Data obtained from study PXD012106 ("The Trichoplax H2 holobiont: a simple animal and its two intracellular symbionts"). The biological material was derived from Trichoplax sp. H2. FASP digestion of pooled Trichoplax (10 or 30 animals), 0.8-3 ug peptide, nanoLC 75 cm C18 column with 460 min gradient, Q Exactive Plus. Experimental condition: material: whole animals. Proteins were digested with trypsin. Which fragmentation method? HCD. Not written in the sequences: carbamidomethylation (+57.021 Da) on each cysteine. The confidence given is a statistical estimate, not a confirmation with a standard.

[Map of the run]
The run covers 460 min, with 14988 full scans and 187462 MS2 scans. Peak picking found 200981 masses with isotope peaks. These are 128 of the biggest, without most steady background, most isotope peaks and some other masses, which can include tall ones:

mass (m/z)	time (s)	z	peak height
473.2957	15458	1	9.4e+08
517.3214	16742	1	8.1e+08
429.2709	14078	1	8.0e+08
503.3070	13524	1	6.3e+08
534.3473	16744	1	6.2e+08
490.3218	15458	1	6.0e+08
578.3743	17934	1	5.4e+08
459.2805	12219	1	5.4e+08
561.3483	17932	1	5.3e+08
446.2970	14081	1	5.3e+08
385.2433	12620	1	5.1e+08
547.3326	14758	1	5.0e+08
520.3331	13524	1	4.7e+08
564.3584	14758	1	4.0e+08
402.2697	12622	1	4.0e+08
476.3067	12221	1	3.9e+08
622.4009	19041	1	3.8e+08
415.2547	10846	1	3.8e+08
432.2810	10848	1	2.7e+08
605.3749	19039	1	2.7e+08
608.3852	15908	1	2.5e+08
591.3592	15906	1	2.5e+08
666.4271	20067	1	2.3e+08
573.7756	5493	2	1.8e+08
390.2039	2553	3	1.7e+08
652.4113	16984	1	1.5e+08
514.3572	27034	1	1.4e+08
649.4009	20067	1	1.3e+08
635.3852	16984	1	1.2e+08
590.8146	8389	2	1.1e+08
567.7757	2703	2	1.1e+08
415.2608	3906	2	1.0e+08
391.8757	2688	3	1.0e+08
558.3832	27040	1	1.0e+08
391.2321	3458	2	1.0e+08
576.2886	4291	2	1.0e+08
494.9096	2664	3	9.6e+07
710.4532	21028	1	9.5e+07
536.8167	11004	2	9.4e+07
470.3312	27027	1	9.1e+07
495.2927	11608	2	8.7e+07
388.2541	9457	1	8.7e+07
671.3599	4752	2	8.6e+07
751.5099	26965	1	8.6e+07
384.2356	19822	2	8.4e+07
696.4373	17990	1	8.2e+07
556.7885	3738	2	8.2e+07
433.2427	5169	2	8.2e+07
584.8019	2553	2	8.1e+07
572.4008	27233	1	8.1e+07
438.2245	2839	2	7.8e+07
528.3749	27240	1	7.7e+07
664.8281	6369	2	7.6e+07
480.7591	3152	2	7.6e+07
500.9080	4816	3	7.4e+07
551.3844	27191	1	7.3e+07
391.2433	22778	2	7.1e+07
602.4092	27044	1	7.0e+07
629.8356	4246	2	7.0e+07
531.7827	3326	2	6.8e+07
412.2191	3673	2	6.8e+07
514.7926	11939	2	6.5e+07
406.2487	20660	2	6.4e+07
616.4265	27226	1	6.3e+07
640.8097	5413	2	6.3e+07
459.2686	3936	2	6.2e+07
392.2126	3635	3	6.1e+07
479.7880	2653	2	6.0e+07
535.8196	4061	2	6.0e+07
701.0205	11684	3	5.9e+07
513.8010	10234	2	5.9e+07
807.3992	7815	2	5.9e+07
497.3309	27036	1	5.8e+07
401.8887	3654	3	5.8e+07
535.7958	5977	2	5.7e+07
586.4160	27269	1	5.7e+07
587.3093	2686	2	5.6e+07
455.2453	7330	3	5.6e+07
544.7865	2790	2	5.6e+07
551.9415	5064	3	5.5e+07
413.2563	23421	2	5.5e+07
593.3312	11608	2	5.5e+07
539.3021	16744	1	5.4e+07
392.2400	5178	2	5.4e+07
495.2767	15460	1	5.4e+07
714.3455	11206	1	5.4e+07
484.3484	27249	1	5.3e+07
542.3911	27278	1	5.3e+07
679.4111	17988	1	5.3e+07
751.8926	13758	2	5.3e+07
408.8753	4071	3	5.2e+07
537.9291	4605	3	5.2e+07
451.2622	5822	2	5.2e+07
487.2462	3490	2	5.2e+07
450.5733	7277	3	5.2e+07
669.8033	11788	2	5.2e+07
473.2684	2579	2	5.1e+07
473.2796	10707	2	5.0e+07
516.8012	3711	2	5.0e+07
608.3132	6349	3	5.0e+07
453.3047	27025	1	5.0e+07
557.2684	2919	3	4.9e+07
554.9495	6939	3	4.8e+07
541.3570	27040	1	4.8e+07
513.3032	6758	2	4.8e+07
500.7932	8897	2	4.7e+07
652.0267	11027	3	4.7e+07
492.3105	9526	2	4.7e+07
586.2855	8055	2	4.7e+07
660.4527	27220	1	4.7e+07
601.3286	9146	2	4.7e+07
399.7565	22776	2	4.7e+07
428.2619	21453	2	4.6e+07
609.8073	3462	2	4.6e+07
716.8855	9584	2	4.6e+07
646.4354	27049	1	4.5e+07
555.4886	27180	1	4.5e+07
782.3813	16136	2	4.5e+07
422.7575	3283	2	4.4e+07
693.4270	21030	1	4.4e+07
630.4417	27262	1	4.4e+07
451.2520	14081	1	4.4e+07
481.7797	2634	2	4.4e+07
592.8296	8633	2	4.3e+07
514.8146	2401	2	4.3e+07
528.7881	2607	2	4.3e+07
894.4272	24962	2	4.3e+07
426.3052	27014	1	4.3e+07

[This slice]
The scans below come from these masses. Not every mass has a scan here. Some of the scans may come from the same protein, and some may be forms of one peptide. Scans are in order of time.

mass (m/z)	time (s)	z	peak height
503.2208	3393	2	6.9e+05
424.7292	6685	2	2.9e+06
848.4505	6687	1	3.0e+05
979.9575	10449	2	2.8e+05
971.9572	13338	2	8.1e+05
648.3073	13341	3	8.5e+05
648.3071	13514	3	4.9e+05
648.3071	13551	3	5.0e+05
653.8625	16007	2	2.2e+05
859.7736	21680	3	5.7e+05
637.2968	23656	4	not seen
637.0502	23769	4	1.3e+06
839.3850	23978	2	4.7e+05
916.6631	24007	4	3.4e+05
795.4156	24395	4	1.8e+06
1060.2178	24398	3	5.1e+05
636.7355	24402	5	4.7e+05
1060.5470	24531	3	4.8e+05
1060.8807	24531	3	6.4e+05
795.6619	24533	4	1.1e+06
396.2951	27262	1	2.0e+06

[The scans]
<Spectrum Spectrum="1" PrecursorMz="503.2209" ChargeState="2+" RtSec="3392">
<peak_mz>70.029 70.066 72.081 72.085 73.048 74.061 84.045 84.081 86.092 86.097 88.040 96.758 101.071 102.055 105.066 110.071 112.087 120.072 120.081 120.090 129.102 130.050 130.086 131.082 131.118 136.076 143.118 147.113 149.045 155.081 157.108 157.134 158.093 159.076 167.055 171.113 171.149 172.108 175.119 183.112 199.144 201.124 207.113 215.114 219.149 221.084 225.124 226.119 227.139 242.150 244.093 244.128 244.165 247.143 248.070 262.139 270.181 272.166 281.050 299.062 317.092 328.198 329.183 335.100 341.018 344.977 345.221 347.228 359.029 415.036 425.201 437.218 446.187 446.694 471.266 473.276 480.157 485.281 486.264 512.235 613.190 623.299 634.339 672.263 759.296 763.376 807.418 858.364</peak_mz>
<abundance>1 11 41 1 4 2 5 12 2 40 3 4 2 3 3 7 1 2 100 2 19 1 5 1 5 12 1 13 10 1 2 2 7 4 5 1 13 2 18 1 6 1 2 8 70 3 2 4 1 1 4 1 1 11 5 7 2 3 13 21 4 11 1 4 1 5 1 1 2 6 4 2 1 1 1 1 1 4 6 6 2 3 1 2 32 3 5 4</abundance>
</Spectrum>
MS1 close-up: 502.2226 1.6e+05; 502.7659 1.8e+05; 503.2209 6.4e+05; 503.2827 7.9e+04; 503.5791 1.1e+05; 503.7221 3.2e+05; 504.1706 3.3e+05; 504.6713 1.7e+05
Leading candidate: FVSCSYDK
ID confidence: 99%
Peak identities:
72.081 → imm(V)
84.081 → imm(K-NH3)
88.040 → imm(D)
120.081 → imm(F)
129.102 → y1-H2O
130.086 → y1-NH3
136.076 → imm(Y)
147.113 → y1
219.149 → a2
244.128 → y2-H2O
247.143 → b2
248.070 → internal SC
262.139 → y2
317.092 → internal SCS-H2O
335.100 → internal SCS
425.201 → y3
512.235 → y4
672.263 → y5
759.296 → y6
858.364 → y7

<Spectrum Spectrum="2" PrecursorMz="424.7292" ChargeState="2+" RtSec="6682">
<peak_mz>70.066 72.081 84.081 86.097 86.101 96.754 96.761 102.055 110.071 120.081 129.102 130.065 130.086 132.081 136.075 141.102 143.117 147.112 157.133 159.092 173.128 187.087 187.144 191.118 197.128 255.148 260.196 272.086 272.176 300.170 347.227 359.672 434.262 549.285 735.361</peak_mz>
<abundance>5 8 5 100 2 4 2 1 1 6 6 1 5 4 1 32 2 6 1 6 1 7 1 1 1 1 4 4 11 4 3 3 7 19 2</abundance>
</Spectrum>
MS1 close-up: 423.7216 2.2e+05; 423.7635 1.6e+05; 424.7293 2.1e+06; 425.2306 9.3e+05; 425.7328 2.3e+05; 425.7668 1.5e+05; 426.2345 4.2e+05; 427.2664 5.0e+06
Leading candidate: LWDSSLK
ID confidence: 99%
Peak identities:
84.081 → imm(K-NH3)
86.097 → imm(L/I)
129.102 → y1-H2O
130.086 → y1-NH3
147.112 → y1
159.092 → imm(W)
260.196 → y2
272.176 → a2
300.170 → b2
347.227 → y3
359.672 → y6-NH3++
434.262 → y4
549.285 → y5
735.361 → y6

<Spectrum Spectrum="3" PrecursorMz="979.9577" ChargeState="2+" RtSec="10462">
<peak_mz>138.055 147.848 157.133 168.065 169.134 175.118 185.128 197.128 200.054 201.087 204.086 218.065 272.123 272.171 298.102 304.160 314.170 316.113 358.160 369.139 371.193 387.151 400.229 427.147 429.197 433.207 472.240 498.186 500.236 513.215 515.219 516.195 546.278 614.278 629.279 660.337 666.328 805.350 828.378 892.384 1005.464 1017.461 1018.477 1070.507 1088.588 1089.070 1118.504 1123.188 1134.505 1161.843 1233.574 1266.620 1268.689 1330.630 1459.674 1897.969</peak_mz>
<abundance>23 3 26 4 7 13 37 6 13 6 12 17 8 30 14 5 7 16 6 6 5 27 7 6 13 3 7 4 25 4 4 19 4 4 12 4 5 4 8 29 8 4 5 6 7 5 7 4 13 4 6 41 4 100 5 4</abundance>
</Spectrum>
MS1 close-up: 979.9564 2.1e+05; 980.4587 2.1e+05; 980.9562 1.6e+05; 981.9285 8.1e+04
Leading candidate: AIEDAEPVELSEEM[Oxidation]GAPR
ID confidence: 99%
Peak identities:
157.133 → a2
169.134 → internal PV-CO
175.118 → y1
185.128 → b2
197.128 → internal PV
201.087 → internal AE
272.171 → y2
298.102 → internal EDA-H2O
314.170 → b3
316.113 → internal EDA
358.160 → internal IED
400.229 → y4
429.197 → b4
472.240 → a5
500.236 → b5
629.279 → b6
805.350 → y7
828.378 → y8-CH4SO
892.384 → y8
1005.464 → y9
1070.507 → y10-CH4SO
1134.505 → y10
1233.574 → y11
1330.630 → y12
1459.674 → y13

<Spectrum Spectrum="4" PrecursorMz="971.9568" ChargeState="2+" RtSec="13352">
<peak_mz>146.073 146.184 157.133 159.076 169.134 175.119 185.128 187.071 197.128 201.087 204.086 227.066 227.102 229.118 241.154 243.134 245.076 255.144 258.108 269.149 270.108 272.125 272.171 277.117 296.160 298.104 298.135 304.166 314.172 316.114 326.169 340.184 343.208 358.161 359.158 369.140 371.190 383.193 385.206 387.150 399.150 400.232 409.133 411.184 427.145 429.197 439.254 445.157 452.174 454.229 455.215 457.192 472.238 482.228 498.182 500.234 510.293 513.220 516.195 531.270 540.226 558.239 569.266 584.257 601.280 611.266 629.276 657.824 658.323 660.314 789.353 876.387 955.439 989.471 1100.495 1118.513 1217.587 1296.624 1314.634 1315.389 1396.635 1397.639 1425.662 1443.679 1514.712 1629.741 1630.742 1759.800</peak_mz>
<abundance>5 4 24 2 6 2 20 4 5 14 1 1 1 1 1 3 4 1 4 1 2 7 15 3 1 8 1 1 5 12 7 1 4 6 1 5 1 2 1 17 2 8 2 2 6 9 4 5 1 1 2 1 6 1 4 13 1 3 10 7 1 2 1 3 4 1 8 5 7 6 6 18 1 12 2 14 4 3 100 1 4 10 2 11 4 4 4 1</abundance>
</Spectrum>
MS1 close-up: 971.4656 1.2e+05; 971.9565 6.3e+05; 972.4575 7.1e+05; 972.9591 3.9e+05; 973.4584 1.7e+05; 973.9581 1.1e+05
Against scan 3, this peptide measures about 16.00 Da lighter. Shared peaks include that scan's b2, b3, b4, b5, b6, y1, y2 and y4. Moved by the same mass: that scan's y7 to 789.353, y8 to 876.387, y9 to 989.471, y10 to 1118.513, y11 to 1217.587.
Leading candidate: AIEDAEPVELSEEMGAPR
ID confidence: 99%
Peak identities:
157.133 → a2
159.076 → internal DA-CO
169.134 → internal PV-CO
175.119 → y1
185.128 → b2
187.071 → internal DA
197.128 → internal PV
201.087 → internal AE
227.066 → internal ED-H2O
227.102 → internal EP
229.118 → internal VE
243.134 → internal IE
245.076 → internal ED
255.144 → y2-NH3
272.171 → y2
296.160 → b3-H2O
298.104 → internal EDA-H2O
314.172 → b3
316.114 → internal EDA
326.169 → internal EPV
343.208 → y3
358.161 → internal IED
400.232 → y4
411.184 → b4-H2O
429.197 → b4
439.254 → internal PVEL
445.157 → internal EDAE
455.215 → internal EPVE
472.238 → a5
482.228 → b5-H2O
500.234 → b5
531.270 → y5
601.280 → a6
611.266 → b6-H2O
629.276 → b6
657.824 → y12++
658.323 → y12++ M+1
660.314 → y6
789.353 → y7
876.387 → y8
989.471 → y9
1100.495 → y10-H2O
1118.513 → y10
1217.587 → y11
1296.624 → y12-H2O
1314.634 → y12
1425.662 → y13-H2O
1443.679 → y13
1514.712 → y14
1629.741 → y15
1630.742 → y15 M+1

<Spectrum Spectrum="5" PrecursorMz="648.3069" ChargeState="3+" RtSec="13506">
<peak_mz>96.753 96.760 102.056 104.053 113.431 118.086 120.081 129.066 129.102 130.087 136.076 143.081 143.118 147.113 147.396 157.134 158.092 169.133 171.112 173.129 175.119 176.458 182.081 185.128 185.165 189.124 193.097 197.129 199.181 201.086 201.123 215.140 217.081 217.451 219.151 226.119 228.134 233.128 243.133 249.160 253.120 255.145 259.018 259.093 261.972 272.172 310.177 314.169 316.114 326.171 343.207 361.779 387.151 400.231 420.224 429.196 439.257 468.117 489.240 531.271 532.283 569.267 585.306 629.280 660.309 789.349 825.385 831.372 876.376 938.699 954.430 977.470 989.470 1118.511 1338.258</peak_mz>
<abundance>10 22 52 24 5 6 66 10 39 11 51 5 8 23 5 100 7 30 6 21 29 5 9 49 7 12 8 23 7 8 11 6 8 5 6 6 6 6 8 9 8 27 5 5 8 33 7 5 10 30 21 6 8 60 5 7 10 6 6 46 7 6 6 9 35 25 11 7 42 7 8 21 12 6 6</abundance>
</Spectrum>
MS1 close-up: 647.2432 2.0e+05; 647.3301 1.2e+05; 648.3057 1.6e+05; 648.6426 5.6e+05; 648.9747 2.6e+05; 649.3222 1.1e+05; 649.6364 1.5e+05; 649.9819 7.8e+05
Same neutral mass as scan 4, at another charge, but 3 min later. Recurring here: that scan's y3, y4, y5, y6, y7, y8, y9 and y10.
Leading candidate: AIEDAEPVELSEEMGAPR
ID confidence: 99%
Peak identities:
102.056 → imm(E)
104.053 → imm(M)
129.066 → internal GA
157.134 → a2
158.092 → y1-NH3
169.133 → internal PV-CO
173.129 → internal LS-CO
175.119 → y1
185.128 → b2
197.129 → internal PV
201.086 → internal AE
201.123 → internal LS
215.140 → internal IE-CO
217.081 → internal SE
226.119 → internal GAP
243.133 → internal IE
255.145 → y2-NH3
259.093 → internal EE
272.172 → y2
314.169 → b3
316.114 → internal EDA
326.171 → internal EPV
343.207 → y3
400.231 → y4
429.196 → b4
439.257 → internal PVEL
531.271 → y5
629.280 → b6
660.309 → y6
789.349 → y7
825.385 → b8
876.376 → y8
954.430 → b9
989.470 → y9
1118.511 → y10

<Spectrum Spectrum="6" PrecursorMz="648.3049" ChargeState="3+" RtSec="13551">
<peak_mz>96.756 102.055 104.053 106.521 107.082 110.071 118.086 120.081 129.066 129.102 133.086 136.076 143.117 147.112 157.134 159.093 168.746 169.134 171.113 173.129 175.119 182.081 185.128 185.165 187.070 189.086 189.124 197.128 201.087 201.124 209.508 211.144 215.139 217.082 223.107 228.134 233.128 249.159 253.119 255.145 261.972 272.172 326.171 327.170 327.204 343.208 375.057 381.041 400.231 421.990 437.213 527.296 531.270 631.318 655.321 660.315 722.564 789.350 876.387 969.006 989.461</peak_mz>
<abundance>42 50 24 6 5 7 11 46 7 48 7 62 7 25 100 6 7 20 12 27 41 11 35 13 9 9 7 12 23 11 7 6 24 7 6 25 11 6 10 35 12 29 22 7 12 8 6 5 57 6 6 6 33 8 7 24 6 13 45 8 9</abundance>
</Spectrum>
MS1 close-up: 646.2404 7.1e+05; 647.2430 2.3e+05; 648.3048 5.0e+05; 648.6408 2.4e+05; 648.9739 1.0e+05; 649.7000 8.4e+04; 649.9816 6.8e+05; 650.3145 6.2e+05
Same precursor as scan 5. Shared peaks include that scan's y1, y2, y3, y4, y5, y6, y7 and y8.
Leading candidate: AIEDAEPVELSEEMGAPR
ID confidence: 99%
Peak identities:
102.055 → imm(E)
104.053 → imm(M)
157.134 → a2
175.119 → y1
185.128 → b2
255.145 → y2-NH3
272.172 → y2
326.171 → internal EPV
343.208 → y3
400.231 → y4
531.270 → y5
660.315 → y6
789.350 → y7
876.387 → y8

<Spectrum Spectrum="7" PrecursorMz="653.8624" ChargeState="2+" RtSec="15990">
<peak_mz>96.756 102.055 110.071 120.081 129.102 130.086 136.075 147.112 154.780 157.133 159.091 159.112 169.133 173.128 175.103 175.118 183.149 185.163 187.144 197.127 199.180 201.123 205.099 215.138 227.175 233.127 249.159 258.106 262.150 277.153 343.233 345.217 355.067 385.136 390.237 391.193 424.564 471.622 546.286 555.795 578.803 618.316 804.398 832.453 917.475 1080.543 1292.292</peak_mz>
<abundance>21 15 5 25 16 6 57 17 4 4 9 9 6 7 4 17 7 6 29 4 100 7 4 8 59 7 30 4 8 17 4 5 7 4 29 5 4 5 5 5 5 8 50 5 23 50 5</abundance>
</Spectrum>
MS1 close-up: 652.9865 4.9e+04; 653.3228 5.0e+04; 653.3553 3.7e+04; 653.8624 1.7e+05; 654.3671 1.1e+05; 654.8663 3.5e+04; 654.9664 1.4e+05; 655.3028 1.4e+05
Leading candidate: IIYLWNLESR
ID confidence: 99%
Peak identities:
102.055 → imm(E)
136.075 → imm(Y)
159.091 → imm(W)
175.118 → y1
199.180 → a2
227.175 → b2
249.159 → internal IY-CO
262.150 → y2
277.153 → internal IY
390.237 → b3
391.193 → y3
618.316 → y5
804.398 → y6
917.475 → y7
1080.543 → y8

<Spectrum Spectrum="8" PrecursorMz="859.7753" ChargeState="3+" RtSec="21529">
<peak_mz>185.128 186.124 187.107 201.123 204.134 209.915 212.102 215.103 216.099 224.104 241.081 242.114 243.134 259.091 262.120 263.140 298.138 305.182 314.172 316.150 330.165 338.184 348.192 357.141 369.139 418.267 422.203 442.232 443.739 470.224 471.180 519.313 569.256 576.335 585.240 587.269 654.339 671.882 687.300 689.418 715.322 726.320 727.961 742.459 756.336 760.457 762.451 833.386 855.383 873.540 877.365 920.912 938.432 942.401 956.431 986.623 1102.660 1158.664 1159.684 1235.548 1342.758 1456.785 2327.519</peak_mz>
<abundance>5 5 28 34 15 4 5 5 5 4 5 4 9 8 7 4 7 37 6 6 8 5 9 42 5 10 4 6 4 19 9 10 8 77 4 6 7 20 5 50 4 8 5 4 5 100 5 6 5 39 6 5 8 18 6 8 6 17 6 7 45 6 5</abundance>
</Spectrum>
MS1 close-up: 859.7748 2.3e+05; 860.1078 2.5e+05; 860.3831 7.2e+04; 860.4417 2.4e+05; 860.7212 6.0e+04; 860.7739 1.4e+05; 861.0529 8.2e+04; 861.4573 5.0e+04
Leading candidate: SIEEGAQSATFNPSGDLIAIGTITGK
ID confidence: 99%
Peak identities:
185.128 → internal IA
186.124 → y2-H2O
187.107 → y2-NH3
201.123 → b2
204.134 → y2
212.102 → internal NP
216.099 → internal QS
224.104 → internal PSG-H2O
241.081 → internal EE-H2O
242.114 → internal PSG
243.134 → internal IE
259.091 → internal EE
262.120 → internal FN
305.182 → y3
330.165 → b3
357.141 → internal PSGD
418.267 → y4
470.224 → internal PSGDL
519.313 → y5
569.256 → b6-H2O
576.335 → y6
587.269 → b6
671.882 → y14++
689.418 → y7
715.322 → b7
760.457 → y8
855.383 → b9-H2O
873.540 → y9
956.431 → b10-H2O
986.623 → y10
1158.664 → y12
1235.548 → b12
1342.758 → y14
1456.785 → y15

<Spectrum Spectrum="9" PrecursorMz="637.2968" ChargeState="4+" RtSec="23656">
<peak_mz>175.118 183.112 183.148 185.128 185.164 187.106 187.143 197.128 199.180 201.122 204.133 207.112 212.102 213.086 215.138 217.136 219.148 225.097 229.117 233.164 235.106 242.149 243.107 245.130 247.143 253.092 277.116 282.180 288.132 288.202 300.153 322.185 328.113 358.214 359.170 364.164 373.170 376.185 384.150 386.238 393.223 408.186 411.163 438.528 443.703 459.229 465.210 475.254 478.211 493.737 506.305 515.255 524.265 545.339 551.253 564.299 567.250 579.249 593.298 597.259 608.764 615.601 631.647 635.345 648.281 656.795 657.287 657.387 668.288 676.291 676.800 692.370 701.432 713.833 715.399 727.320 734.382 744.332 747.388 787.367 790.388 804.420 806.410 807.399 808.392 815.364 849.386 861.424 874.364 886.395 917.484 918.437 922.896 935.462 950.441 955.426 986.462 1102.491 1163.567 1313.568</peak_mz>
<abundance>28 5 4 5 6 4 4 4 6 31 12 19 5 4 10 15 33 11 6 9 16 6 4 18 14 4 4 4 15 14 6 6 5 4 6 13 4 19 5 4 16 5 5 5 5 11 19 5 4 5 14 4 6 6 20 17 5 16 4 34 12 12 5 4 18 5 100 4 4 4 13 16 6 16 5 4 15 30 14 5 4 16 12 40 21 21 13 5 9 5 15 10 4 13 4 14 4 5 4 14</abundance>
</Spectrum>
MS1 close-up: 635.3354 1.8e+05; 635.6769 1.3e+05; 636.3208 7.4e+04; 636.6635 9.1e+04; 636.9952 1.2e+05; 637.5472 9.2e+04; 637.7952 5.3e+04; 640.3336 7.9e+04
Leading candidate: SHGESVFAASFLPN[Deamidated]DHDGIVTCGK
ID confidence: 98%
Peak identities:
187.106 → y2-NH3
204.133 → y2
225.097 → b2
328.113 → internal PN[Deamidated]D
364.164 → y3
373.170 → internal GESV
408.186 → b8++
411.163 → b4
438.528 → y12+++
443.703 → b9++
465.210 → y4
478.211 → b10-H2O++
493.737 → y9++
551.253 → y10++
579.249 → b6-H2O
597.259 → b6
608.764 → y11++
648.281 → y12-H2O++
657.287 → y12++
713.833 → y13++
734.382 → y7
744.332 → b7
787.367 → y14++
815.364 → b8
849.386 → b16++
886.395 → b9
955.426 → b10-H2O
986.462 → y9
1102.491 → b11-H2O
1313.568 → y12

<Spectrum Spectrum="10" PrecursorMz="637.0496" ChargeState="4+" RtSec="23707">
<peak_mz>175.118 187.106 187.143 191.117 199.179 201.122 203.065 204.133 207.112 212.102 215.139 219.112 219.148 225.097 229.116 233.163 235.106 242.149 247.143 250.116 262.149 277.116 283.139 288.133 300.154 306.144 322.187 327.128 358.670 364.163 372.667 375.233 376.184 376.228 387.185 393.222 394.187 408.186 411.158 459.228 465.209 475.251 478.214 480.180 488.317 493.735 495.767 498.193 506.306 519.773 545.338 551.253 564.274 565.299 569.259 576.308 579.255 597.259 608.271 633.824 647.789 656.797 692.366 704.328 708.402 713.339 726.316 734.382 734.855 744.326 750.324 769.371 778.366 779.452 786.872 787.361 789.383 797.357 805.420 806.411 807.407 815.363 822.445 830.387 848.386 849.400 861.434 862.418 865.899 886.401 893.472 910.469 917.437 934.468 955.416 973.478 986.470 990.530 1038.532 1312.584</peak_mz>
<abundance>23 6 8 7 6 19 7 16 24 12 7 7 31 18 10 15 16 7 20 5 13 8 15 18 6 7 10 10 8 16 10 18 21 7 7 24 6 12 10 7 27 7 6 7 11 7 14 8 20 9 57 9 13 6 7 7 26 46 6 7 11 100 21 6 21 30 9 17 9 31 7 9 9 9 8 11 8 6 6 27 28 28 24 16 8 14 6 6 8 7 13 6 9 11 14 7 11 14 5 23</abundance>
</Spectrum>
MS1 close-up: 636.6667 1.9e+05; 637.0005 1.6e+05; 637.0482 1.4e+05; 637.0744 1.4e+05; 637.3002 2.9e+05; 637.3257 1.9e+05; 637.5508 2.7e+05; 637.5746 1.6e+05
Relative to scan 9, the neutral mass is about 0.99 Da lighter. Recurring here: scan 9's b9, y2, y3, y4, y7, y9, y9++ and y10++. Shifted by that mass, divided by the ion's charge: scan 9's y11++ to 608.271, y12 to 1312.584, y12++ to 656.797, y13++ to 713.339, y14++ to 786.872.
Leading candidate: SHGESVFAASFLPNDHDGIVTCGK
ID confidence: 99%
Peak identities:
187.106 → y2-NH3
191.117 → internal FA-CO
201.122 → internal VT
204.133 → y2
207.112 → internal SF-CO
212.102 → internal PN
219.112 → internal FA
219.148 → internal VF-CO
225.097 → b2
235.106 → internal SF
247.143 → internal VF
288.133 → internal ASF-H2O
306.144 → internal ASF
327.128 → internal PND
364.163 → y3
372.667 → b7++
408.186 → b8++
411.158 → b4
465.209 → y4
478.214 → b10-H2O++
480.180 → b5-H2O
493.735 → y9++
498.193 → b5
551.253 → y10++
564.274 → y5
579.255 → b6-H2O
597.259 → b6
608.271 → y11++
647.789 → y12-H2O++
656.797 → y12++
704.328 → y13-H2O++
713.339 → y13++
726.316 → b7-H2O
734.382 → y7
744.326 → b7
778.366 → y14-NH3++
786.872 → y14++
797.357 → b8-H2O
815.363 → b8
830.387 → y15++
849.400 → y8
865.899 → y16++
886.401 → b9
955.416 → b10-H2O
986.470 → y9
1312.584 → y12

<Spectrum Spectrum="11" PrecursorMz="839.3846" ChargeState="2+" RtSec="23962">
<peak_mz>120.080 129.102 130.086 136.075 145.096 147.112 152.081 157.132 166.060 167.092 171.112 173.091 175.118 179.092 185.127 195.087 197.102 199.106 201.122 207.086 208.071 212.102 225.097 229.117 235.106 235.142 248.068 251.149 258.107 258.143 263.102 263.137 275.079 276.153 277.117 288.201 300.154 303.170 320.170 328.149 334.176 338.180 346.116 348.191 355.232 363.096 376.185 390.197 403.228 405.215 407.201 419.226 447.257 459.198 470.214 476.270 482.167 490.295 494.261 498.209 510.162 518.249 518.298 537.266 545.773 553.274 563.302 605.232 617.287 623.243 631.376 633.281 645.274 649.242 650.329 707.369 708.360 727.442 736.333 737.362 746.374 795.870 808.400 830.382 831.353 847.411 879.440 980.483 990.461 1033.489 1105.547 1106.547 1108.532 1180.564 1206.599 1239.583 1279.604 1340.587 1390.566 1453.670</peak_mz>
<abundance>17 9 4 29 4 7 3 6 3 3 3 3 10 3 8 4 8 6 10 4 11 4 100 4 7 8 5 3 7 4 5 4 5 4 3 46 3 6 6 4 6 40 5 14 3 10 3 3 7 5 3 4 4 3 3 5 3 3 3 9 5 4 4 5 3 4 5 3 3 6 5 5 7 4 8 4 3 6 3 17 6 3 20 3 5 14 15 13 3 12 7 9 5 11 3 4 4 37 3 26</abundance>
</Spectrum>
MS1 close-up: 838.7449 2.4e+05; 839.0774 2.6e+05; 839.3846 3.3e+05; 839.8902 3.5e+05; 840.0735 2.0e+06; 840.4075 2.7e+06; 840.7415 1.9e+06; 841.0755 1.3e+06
Leading candidate: SHICFWTIDDDLR
ID confidence: 99%
Peak identities:
120.080 → imm(F)
175.118 → y1
197.102 → a2
201.122 → internal ID-CO
207.086 → b2-H2O
225.097 → b2
229.117 → internal ID
251.149 → internal HI
288.201 → y2
320.170 → b3-H2O
338.180 → b3
403.228 → y3
470.214 → a4
498.209 → b4
518.249 → y4
617.287 → a5
633.281 → y5
645.274 → b5
795.870 → y12++
830.382 → precursor-H2O++
831.353 → b6
847.411 → y7
1033.489 → y8
1180.564 → y9
1340.587 → y10
1390.566 → b11
1453.670 → y11
Likely also present: LAYVALDFEQEMQTAASSSSLEK/3 at m/z 840.07, with y1 147.112, b2 185.127, y2 276.153, b3 348.191, b4 447.257, y4 476.270, b5 518.298, y5 563.302, b6 631.376, y6 650.329, y7 737.362, y8 808.400, y9 879.440, y10 980.483, y12 1239.583

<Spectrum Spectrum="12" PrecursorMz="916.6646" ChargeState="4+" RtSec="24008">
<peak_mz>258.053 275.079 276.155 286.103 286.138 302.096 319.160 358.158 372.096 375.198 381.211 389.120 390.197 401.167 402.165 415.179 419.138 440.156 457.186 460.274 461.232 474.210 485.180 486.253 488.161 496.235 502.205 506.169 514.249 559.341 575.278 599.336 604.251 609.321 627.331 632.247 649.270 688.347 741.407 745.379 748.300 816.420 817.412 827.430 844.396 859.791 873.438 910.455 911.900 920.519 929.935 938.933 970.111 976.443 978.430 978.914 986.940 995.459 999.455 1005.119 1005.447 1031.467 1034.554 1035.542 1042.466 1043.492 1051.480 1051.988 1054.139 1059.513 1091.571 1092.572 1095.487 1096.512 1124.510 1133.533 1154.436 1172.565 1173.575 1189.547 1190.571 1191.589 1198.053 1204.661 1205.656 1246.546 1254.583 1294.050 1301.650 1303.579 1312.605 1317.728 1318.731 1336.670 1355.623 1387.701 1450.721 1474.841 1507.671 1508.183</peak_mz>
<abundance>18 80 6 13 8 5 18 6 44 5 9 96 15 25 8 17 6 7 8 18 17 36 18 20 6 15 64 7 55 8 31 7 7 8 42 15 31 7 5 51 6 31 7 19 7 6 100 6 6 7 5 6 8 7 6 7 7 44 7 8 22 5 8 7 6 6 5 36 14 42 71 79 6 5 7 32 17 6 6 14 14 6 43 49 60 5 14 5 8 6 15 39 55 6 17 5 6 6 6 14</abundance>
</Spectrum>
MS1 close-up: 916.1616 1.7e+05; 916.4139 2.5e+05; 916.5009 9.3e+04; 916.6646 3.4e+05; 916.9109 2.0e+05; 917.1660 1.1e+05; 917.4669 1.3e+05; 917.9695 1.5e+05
Leading candidate: CNNLFSSESDIEYINQGHHDELWGAGINAAGDK selected as M+2
ID confidence: 99%
Peak identities:
258.053 → b2-NH3
275.079 → b2
319.160 → y3
358.158 → internal DIE
372.096 → b3-NH3
375.198 → internal NLF
389.120 → b3
390.197 → y4
419.138 → internal SESD
461.232 → y5
474.210 → a4
485.180 → b4-NH3
502.205 → b4
575.278 → y6
632.247 → b5-NH3
649.270 → b5
745.379 → y8
816.420 → y9
873.438 → y10
911.900 → precursor-NH3++++
929.935 → y18-NH3++
986.940 → y19-NH3++
995.459 → y19++
1005.119 → y28+++
1005.447 → y28+++ M+1
1043.492 → y20-NH3++
1051.988 → y20++
1054.139 → y29+++
1059.513 → y11
1124.510 → y21-H2O++
1133.533 → y21++
1154.436 → b10
1189.547 → y22-NH3++
1198.053 → y22++
1254.583 → y23++
1301.650 → y13
1303.579 → y24-NH3++
1355.623 → y25++

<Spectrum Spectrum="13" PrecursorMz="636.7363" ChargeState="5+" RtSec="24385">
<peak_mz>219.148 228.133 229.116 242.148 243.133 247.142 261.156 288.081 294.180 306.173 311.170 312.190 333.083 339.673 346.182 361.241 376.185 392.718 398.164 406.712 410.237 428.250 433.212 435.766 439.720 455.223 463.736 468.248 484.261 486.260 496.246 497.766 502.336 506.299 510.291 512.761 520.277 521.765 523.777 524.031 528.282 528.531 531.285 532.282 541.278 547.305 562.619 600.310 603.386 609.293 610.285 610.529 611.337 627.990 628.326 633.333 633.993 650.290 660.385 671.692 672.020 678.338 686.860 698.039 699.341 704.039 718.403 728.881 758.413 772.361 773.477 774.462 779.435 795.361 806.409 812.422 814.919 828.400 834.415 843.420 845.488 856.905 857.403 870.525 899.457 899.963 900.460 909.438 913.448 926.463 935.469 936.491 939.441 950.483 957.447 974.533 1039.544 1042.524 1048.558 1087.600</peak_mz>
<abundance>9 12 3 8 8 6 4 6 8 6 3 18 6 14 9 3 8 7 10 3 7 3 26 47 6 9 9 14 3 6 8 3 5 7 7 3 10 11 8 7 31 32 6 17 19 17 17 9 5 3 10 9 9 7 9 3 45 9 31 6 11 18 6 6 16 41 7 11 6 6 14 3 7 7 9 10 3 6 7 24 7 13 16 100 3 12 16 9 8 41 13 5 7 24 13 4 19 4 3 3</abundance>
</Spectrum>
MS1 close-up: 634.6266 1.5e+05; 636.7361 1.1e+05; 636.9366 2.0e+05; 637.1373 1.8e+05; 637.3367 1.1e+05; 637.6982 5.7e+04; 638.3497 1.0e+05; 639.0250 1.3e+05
Leading candidate: ITEELKDAHEGNIFDLVVLPNGEIVSGGGR selected as M+1
ID confidence: 60%
Peak identities:
346.182 → y4
433.212 → y5
512.761 → y11-H2O++
521.765 → y11++
532.282 → y6
856.905 → b15++
857.403 → b15++ M+1
900.460 → b8
913.448 → b16++
1042.524 → y11

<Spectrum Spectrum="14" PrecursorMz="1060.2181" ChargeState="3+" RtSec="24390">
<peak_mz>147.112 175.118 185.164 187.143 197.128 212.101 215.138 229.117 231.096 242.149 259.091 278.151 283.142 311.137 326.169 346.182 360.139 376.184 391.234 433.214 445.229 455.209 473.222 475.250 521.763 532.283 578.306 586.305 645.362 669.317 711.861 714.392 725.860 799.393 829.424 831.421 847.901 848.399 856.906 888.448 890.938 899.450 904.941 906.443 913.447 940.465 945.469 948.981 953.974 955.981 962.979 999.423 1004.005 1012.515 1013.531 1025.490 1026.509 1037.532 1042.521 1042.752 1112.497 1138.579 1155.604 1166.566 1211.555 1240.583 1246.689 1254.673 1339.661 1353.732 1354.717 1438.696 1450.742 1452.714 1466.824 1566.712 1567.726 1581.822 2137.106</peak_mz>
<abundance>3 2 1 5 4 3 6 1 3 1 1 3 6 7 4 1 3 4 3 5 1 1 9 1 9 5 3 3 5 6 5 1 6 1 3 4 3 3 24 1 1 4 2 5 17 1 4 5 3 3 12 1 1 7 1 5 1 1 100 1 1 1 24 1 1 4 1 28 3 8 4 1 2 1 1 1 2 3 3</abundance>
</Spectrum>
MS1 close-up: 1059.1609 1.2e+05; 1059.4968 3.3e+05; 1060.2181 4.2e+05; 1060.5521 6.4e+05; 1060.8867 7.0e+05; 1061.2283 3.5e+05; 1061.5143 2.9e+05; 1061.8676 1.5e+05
Leading candidate: ITEELKDAHEGNIFDLVVLPNGEIVSGGGR
ID confidence: 99%
Peak identities:
175.118 → y1
187.143 → a2
197.128 → b2-H2O
212.101 → internal PN
215.138 → b2
229.117 → internal DL
231.096 → internal TE
259.091 → internal EE
326.169 → b3-H2O
346.182 → y4
360.139 → internal TEE
376.184 → internal IFD
433.214 → y5
445.229 → a4
455.209 → b4-H2O
473.222 → b4
475.250 → internal FDLV
521.763 → y11++
532.283 → y6
578.306 → y12++
586.305 → b5
645.362 → y7
669.317 → b12++
725.860 → b13++
799.393 → b14++
829.424 → b7
831.421 → y9
847.901 → b15-H2O++
848.399 → b15-NH3++
856.906 → b15++
904.941 → b16-NH3++
913.447 → b16++
945.469 → y10
953.974 → b17-H2O++
962.979 → b17++
1004.005 → b18-NH3++
1012.515 → b18++
1025.490 → y11-NH3
1042.521 → y11
1138.579 → y12-NH3
1155.604 → y12
1166.566 → b10
1254.673 → y13
1353.732 → y14
1466.824 → y15
2137.106 → b19

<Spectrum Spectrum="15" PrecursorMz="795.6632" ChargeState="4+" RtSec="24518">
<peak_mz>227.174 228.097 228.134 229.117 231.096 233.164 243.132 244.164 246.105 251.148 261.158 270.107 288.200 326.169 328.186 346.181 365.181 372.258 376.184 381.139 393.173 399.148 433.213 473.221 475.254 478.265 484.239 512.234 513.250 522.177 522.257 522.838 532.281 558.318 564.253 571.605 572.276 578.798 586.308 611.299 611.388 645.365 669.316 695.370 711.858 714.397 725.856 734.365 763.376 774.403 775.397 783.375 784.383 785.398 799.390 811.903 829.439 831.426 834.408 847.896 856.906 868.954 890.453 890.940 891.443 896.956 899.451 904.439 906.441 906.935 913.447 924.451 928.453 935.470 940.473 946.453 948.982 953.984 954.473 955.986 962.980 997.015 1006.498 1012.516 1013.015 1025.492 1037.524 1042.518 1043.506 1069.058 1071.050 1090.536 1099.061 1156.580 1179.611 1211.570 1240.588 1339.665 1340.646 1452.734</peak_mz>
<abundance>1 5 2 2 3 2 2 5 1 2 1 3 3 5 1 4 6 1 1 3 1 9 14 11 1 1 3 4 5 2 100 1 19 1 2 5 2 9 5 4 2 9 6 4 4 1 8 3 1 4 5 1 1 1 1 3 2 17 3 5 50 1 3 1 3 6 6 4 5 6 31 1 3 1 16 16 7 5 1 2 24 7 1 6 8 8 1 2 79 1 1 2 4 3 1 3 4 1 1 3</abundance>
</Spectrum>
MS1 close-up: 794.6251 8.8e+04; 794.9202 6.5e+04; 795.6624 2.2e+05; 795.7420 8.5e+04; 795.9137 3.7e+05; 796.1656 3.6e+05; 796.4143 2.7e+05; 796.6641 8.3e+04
Compared with scan 14, this peptide measures about 0.99 Da heavier. Shared peaks include that scan's b16++, b17++, b18++, y4, y5, y6, y7 and y9. Shifted by that mass, divided by the ion's charge: scan 14's y10 to 946.453, y11 to 1043.506, y11++ to 522.257, y12 to 1156.580, y12++ to 578.798.
Leading candidate: ITEELKDAHEGNIFDLVVLPN[Deamidated]GEIVSGGGR
ID confidence: 99%
Peak identities:
228.134 → internal NI
229.117 → internal DL
231.096 → internal TE
233.164 → internal IF-CO
243.132 → internal EL
261.158 → internal IF
270.107 → internal PN[Deamidated]G
326.169 → b3-H2O
328.186 → internal DLV
346.181 → y4
376.184 → internal IFD
399.148 → internal PN[Deamidated]GE
433.213 → y5
473.221 → b4
475.254 → internal FDLV
484.239 → b13+++
512.234 → internal PN[Deamidated]GEI
513.250 → y11-H2O++
522.257 → y11++
532.281 → y6
571.605 → b15+++
578.798 → y12++
586.308 → b5
611.299 → internal PN[Deamidated]GEIV
645.365 → y7
669.316 → b12++
714.397 → b6
725.856 → b13++
774.403 → y8
799.390 → b14++
831.426 → y9
847.896 → b15-H2O++
856.906 → b15++
904.439 → b16-H2O++
913.447 → b16++
946.453 → y10
953.984 → b17-H2O++
954.473 → b17-NH3++
962.980 → b17++
1012.516 → b18++
1013.015 → b18++ M+1
1025.492 → y11-H2O
1037.524 → b9
1043.506 → y11
1069.058 → b19++
1156.580 → y12

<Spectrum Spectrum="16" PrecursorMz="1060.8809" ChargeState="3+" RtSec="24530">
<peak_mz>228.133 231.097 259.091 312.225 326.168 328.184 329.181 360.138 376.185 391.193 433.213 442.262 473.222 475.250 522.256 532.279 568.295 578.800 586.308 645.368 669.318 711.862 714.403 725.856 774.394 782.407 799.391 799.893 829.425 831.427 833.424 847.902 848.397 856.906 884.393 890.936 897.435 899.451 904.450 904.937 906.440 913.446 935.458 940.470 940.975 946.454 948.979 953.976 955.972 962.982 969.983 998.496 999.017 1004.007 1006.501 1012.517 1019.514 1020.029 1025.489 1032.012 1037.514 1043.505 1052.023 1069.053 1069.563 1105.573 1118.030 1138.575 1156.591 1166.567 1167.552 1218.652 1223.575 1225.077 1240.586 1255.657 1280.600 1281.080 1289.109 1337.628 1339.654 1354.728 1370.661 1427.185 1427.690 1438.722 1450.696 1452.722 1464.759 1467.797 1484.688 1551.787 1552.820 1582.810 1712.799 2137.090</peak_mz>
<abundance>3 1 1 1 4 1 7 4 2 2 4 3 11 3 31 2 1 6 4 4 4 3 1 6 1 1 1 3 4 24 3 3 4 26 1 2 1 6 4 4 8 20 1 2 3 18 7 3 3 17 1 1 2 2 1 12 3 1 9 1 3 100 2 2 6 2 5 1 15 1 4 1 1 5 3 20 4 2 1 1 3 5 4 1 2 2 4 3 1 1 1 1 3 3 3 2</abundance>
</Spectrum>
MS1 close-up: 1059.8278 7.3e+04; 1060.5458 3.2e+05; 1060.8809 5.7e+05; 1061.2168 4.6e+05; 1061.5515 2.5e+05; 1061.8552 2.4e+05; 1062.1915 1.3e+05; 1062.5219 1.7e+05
Leading candidate: ITEELKDAHEGNIFDLVVLPN[Deamidated]GEIVSGGGR selected as M+1
ID confidence: 90%
Peak identities:
228.133 → internal NI
231.097 → internal TE
259.091 → internal EE
312.225 → internal LVV
326.168 → b3-H2O
328.184 → internal DLV
360.138 → internal TEE
376.185 → internal IFD
433.213 → y5
473.222 → b4
475.250 → internal FDLV
522.256 → y11++
532.279 → y6
568.295 → b5-H2O
578.800 → y12++
586.308 → b5
645.368 → y7
669.318 → b12++
714.403 → b6
725.856 → b13++
774.394 → y8
799.391 → b14++
799.893 → b14++ M+1
829.425 → b7
831.427 → y9
847.902 → b15-H2O++
848.397 → b15-NH3++
856.906 → b15++
904.450 → b16-H2O++
904.937 → b16-NH3++
913.446 → b16++
946.454 → y10
953.976 → b17-H2O++
962.982 → b17++
999.017 → y20-NH3++
1004.007 → b18-NH3++
1012.517 → b18++
1019.514 → b9-H2O
1025.489 → y11-H2O
1037.514 → b9
1043.505 → y11
1069.053 → b19++
1069.563 → b19++ M+1
1138.575 → y12-H2O
1156.591 → y12
1166.567 → b10
1223.575 → b11
1255.657 → y13
1337.628 → b12
1354.728 → y14
1450.696 → b13
1467.797 → y15
1712.799 → b15
2137.090 → b19

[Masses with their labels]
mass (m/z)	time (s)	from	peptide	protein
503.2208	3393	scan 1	FVSCSYDK	Uncharacterized protein (B3SAR2)
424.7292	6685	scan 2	LWDSSLK	Uncharacterized protein (B3SAR2)
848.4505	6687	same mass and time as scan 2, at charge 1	LWDSSLK	Uncharacterized protein (B3SAR2)
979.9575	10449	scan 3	AIEDAEPVELSEEM[Oxidation]GAPR	Uncharacterized protein (B3SAR2)
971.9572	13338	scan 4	AIEDAEPVELSEEMGAPR	Uncharacterized protein (B3SAR2)
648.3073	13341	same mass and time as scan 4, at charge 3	AIEDAEPVELSEEMGAPR	Uncharacterized protein (B3SAR2)
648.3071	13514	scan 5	AIEDAEPVELSEEMGAPR	Uncharacterized protein (B3SAR2)
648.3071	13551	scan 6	AIEDAEPVELSEEMGAPR	Uncharacterized protein (B3SAR2)
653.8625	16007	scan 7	IIYLWNLESR	Uncharacterized protein (B3SAR2)
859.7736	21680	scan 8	SIEEGAQSATFNPSGDLIAIGTITGK	Uncharacterized protein (B3SAR2)
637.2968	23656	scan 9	SHGESVFAASFLPN[Deamidated]DHDGIVTCGK	Uncharacterized protein (B3SAR2)
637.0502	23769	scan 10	SHGESVFAASFLPNDHDGIVTCGK	Uncharacterized protein (B3SAR2)
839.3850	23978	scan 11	SHICFWTIDDDLR	Uncharacterized protein (B3SAR2)
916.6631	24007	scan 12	CNNLFSSESDIEYINQGHHDELWGAGINAAGDK selected as M+2	Uncharacterized protein (B3SAR2)
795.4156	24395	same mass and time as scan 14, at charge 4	ITEELKDAHEGNIFDLVVLPNGEIVSGGGR	Uncharacterized protein (B3SAR2)
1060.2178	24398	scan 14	ITEELKDAHEGNIFDLVVLPNGEIVSGGGR	Uncharacterized protein (B3SAR2)
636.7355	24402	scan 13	ITEELKDAHEGNIFDLVVLPNGEIVSGGGR selected as M+1 (uncertain)	Uncharacterized protein (B3SAR2), if the peptide is right
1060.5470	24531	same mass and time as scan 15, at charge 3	ITEELKDAHEGNIFDLVVLPN[Deamidated]GEIVSGGGR	Uncharacterized protein (B3SAR2)
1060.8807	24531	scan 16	ITEELKDAHEGNIFDLVVLPN[Deamidated]GEIVSGGGR selected as M+1	Uncharacterized protein (B3SAR2)
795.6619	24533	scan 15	ITEELKDAHEGNIFDLVVLPN[Deamidated]GEIVSGGGR	Uncharacterized protein (B3SAR2)
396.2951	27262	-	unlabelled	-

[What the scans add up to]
- Scans 1, 2, 3, 4, 5, 6, 7, 8, 9, 10, 11, 12, 14, 15 and 16: 9 peptides of Uncharacterized protein (TRIADDRAFT_63428, B3SAR2, Trichoplax adhaerens). These scans cover residues 274-310, 357-386, 392-416, 441-491 and 498-523 of its 735 residues. Scan 13 may belong here too.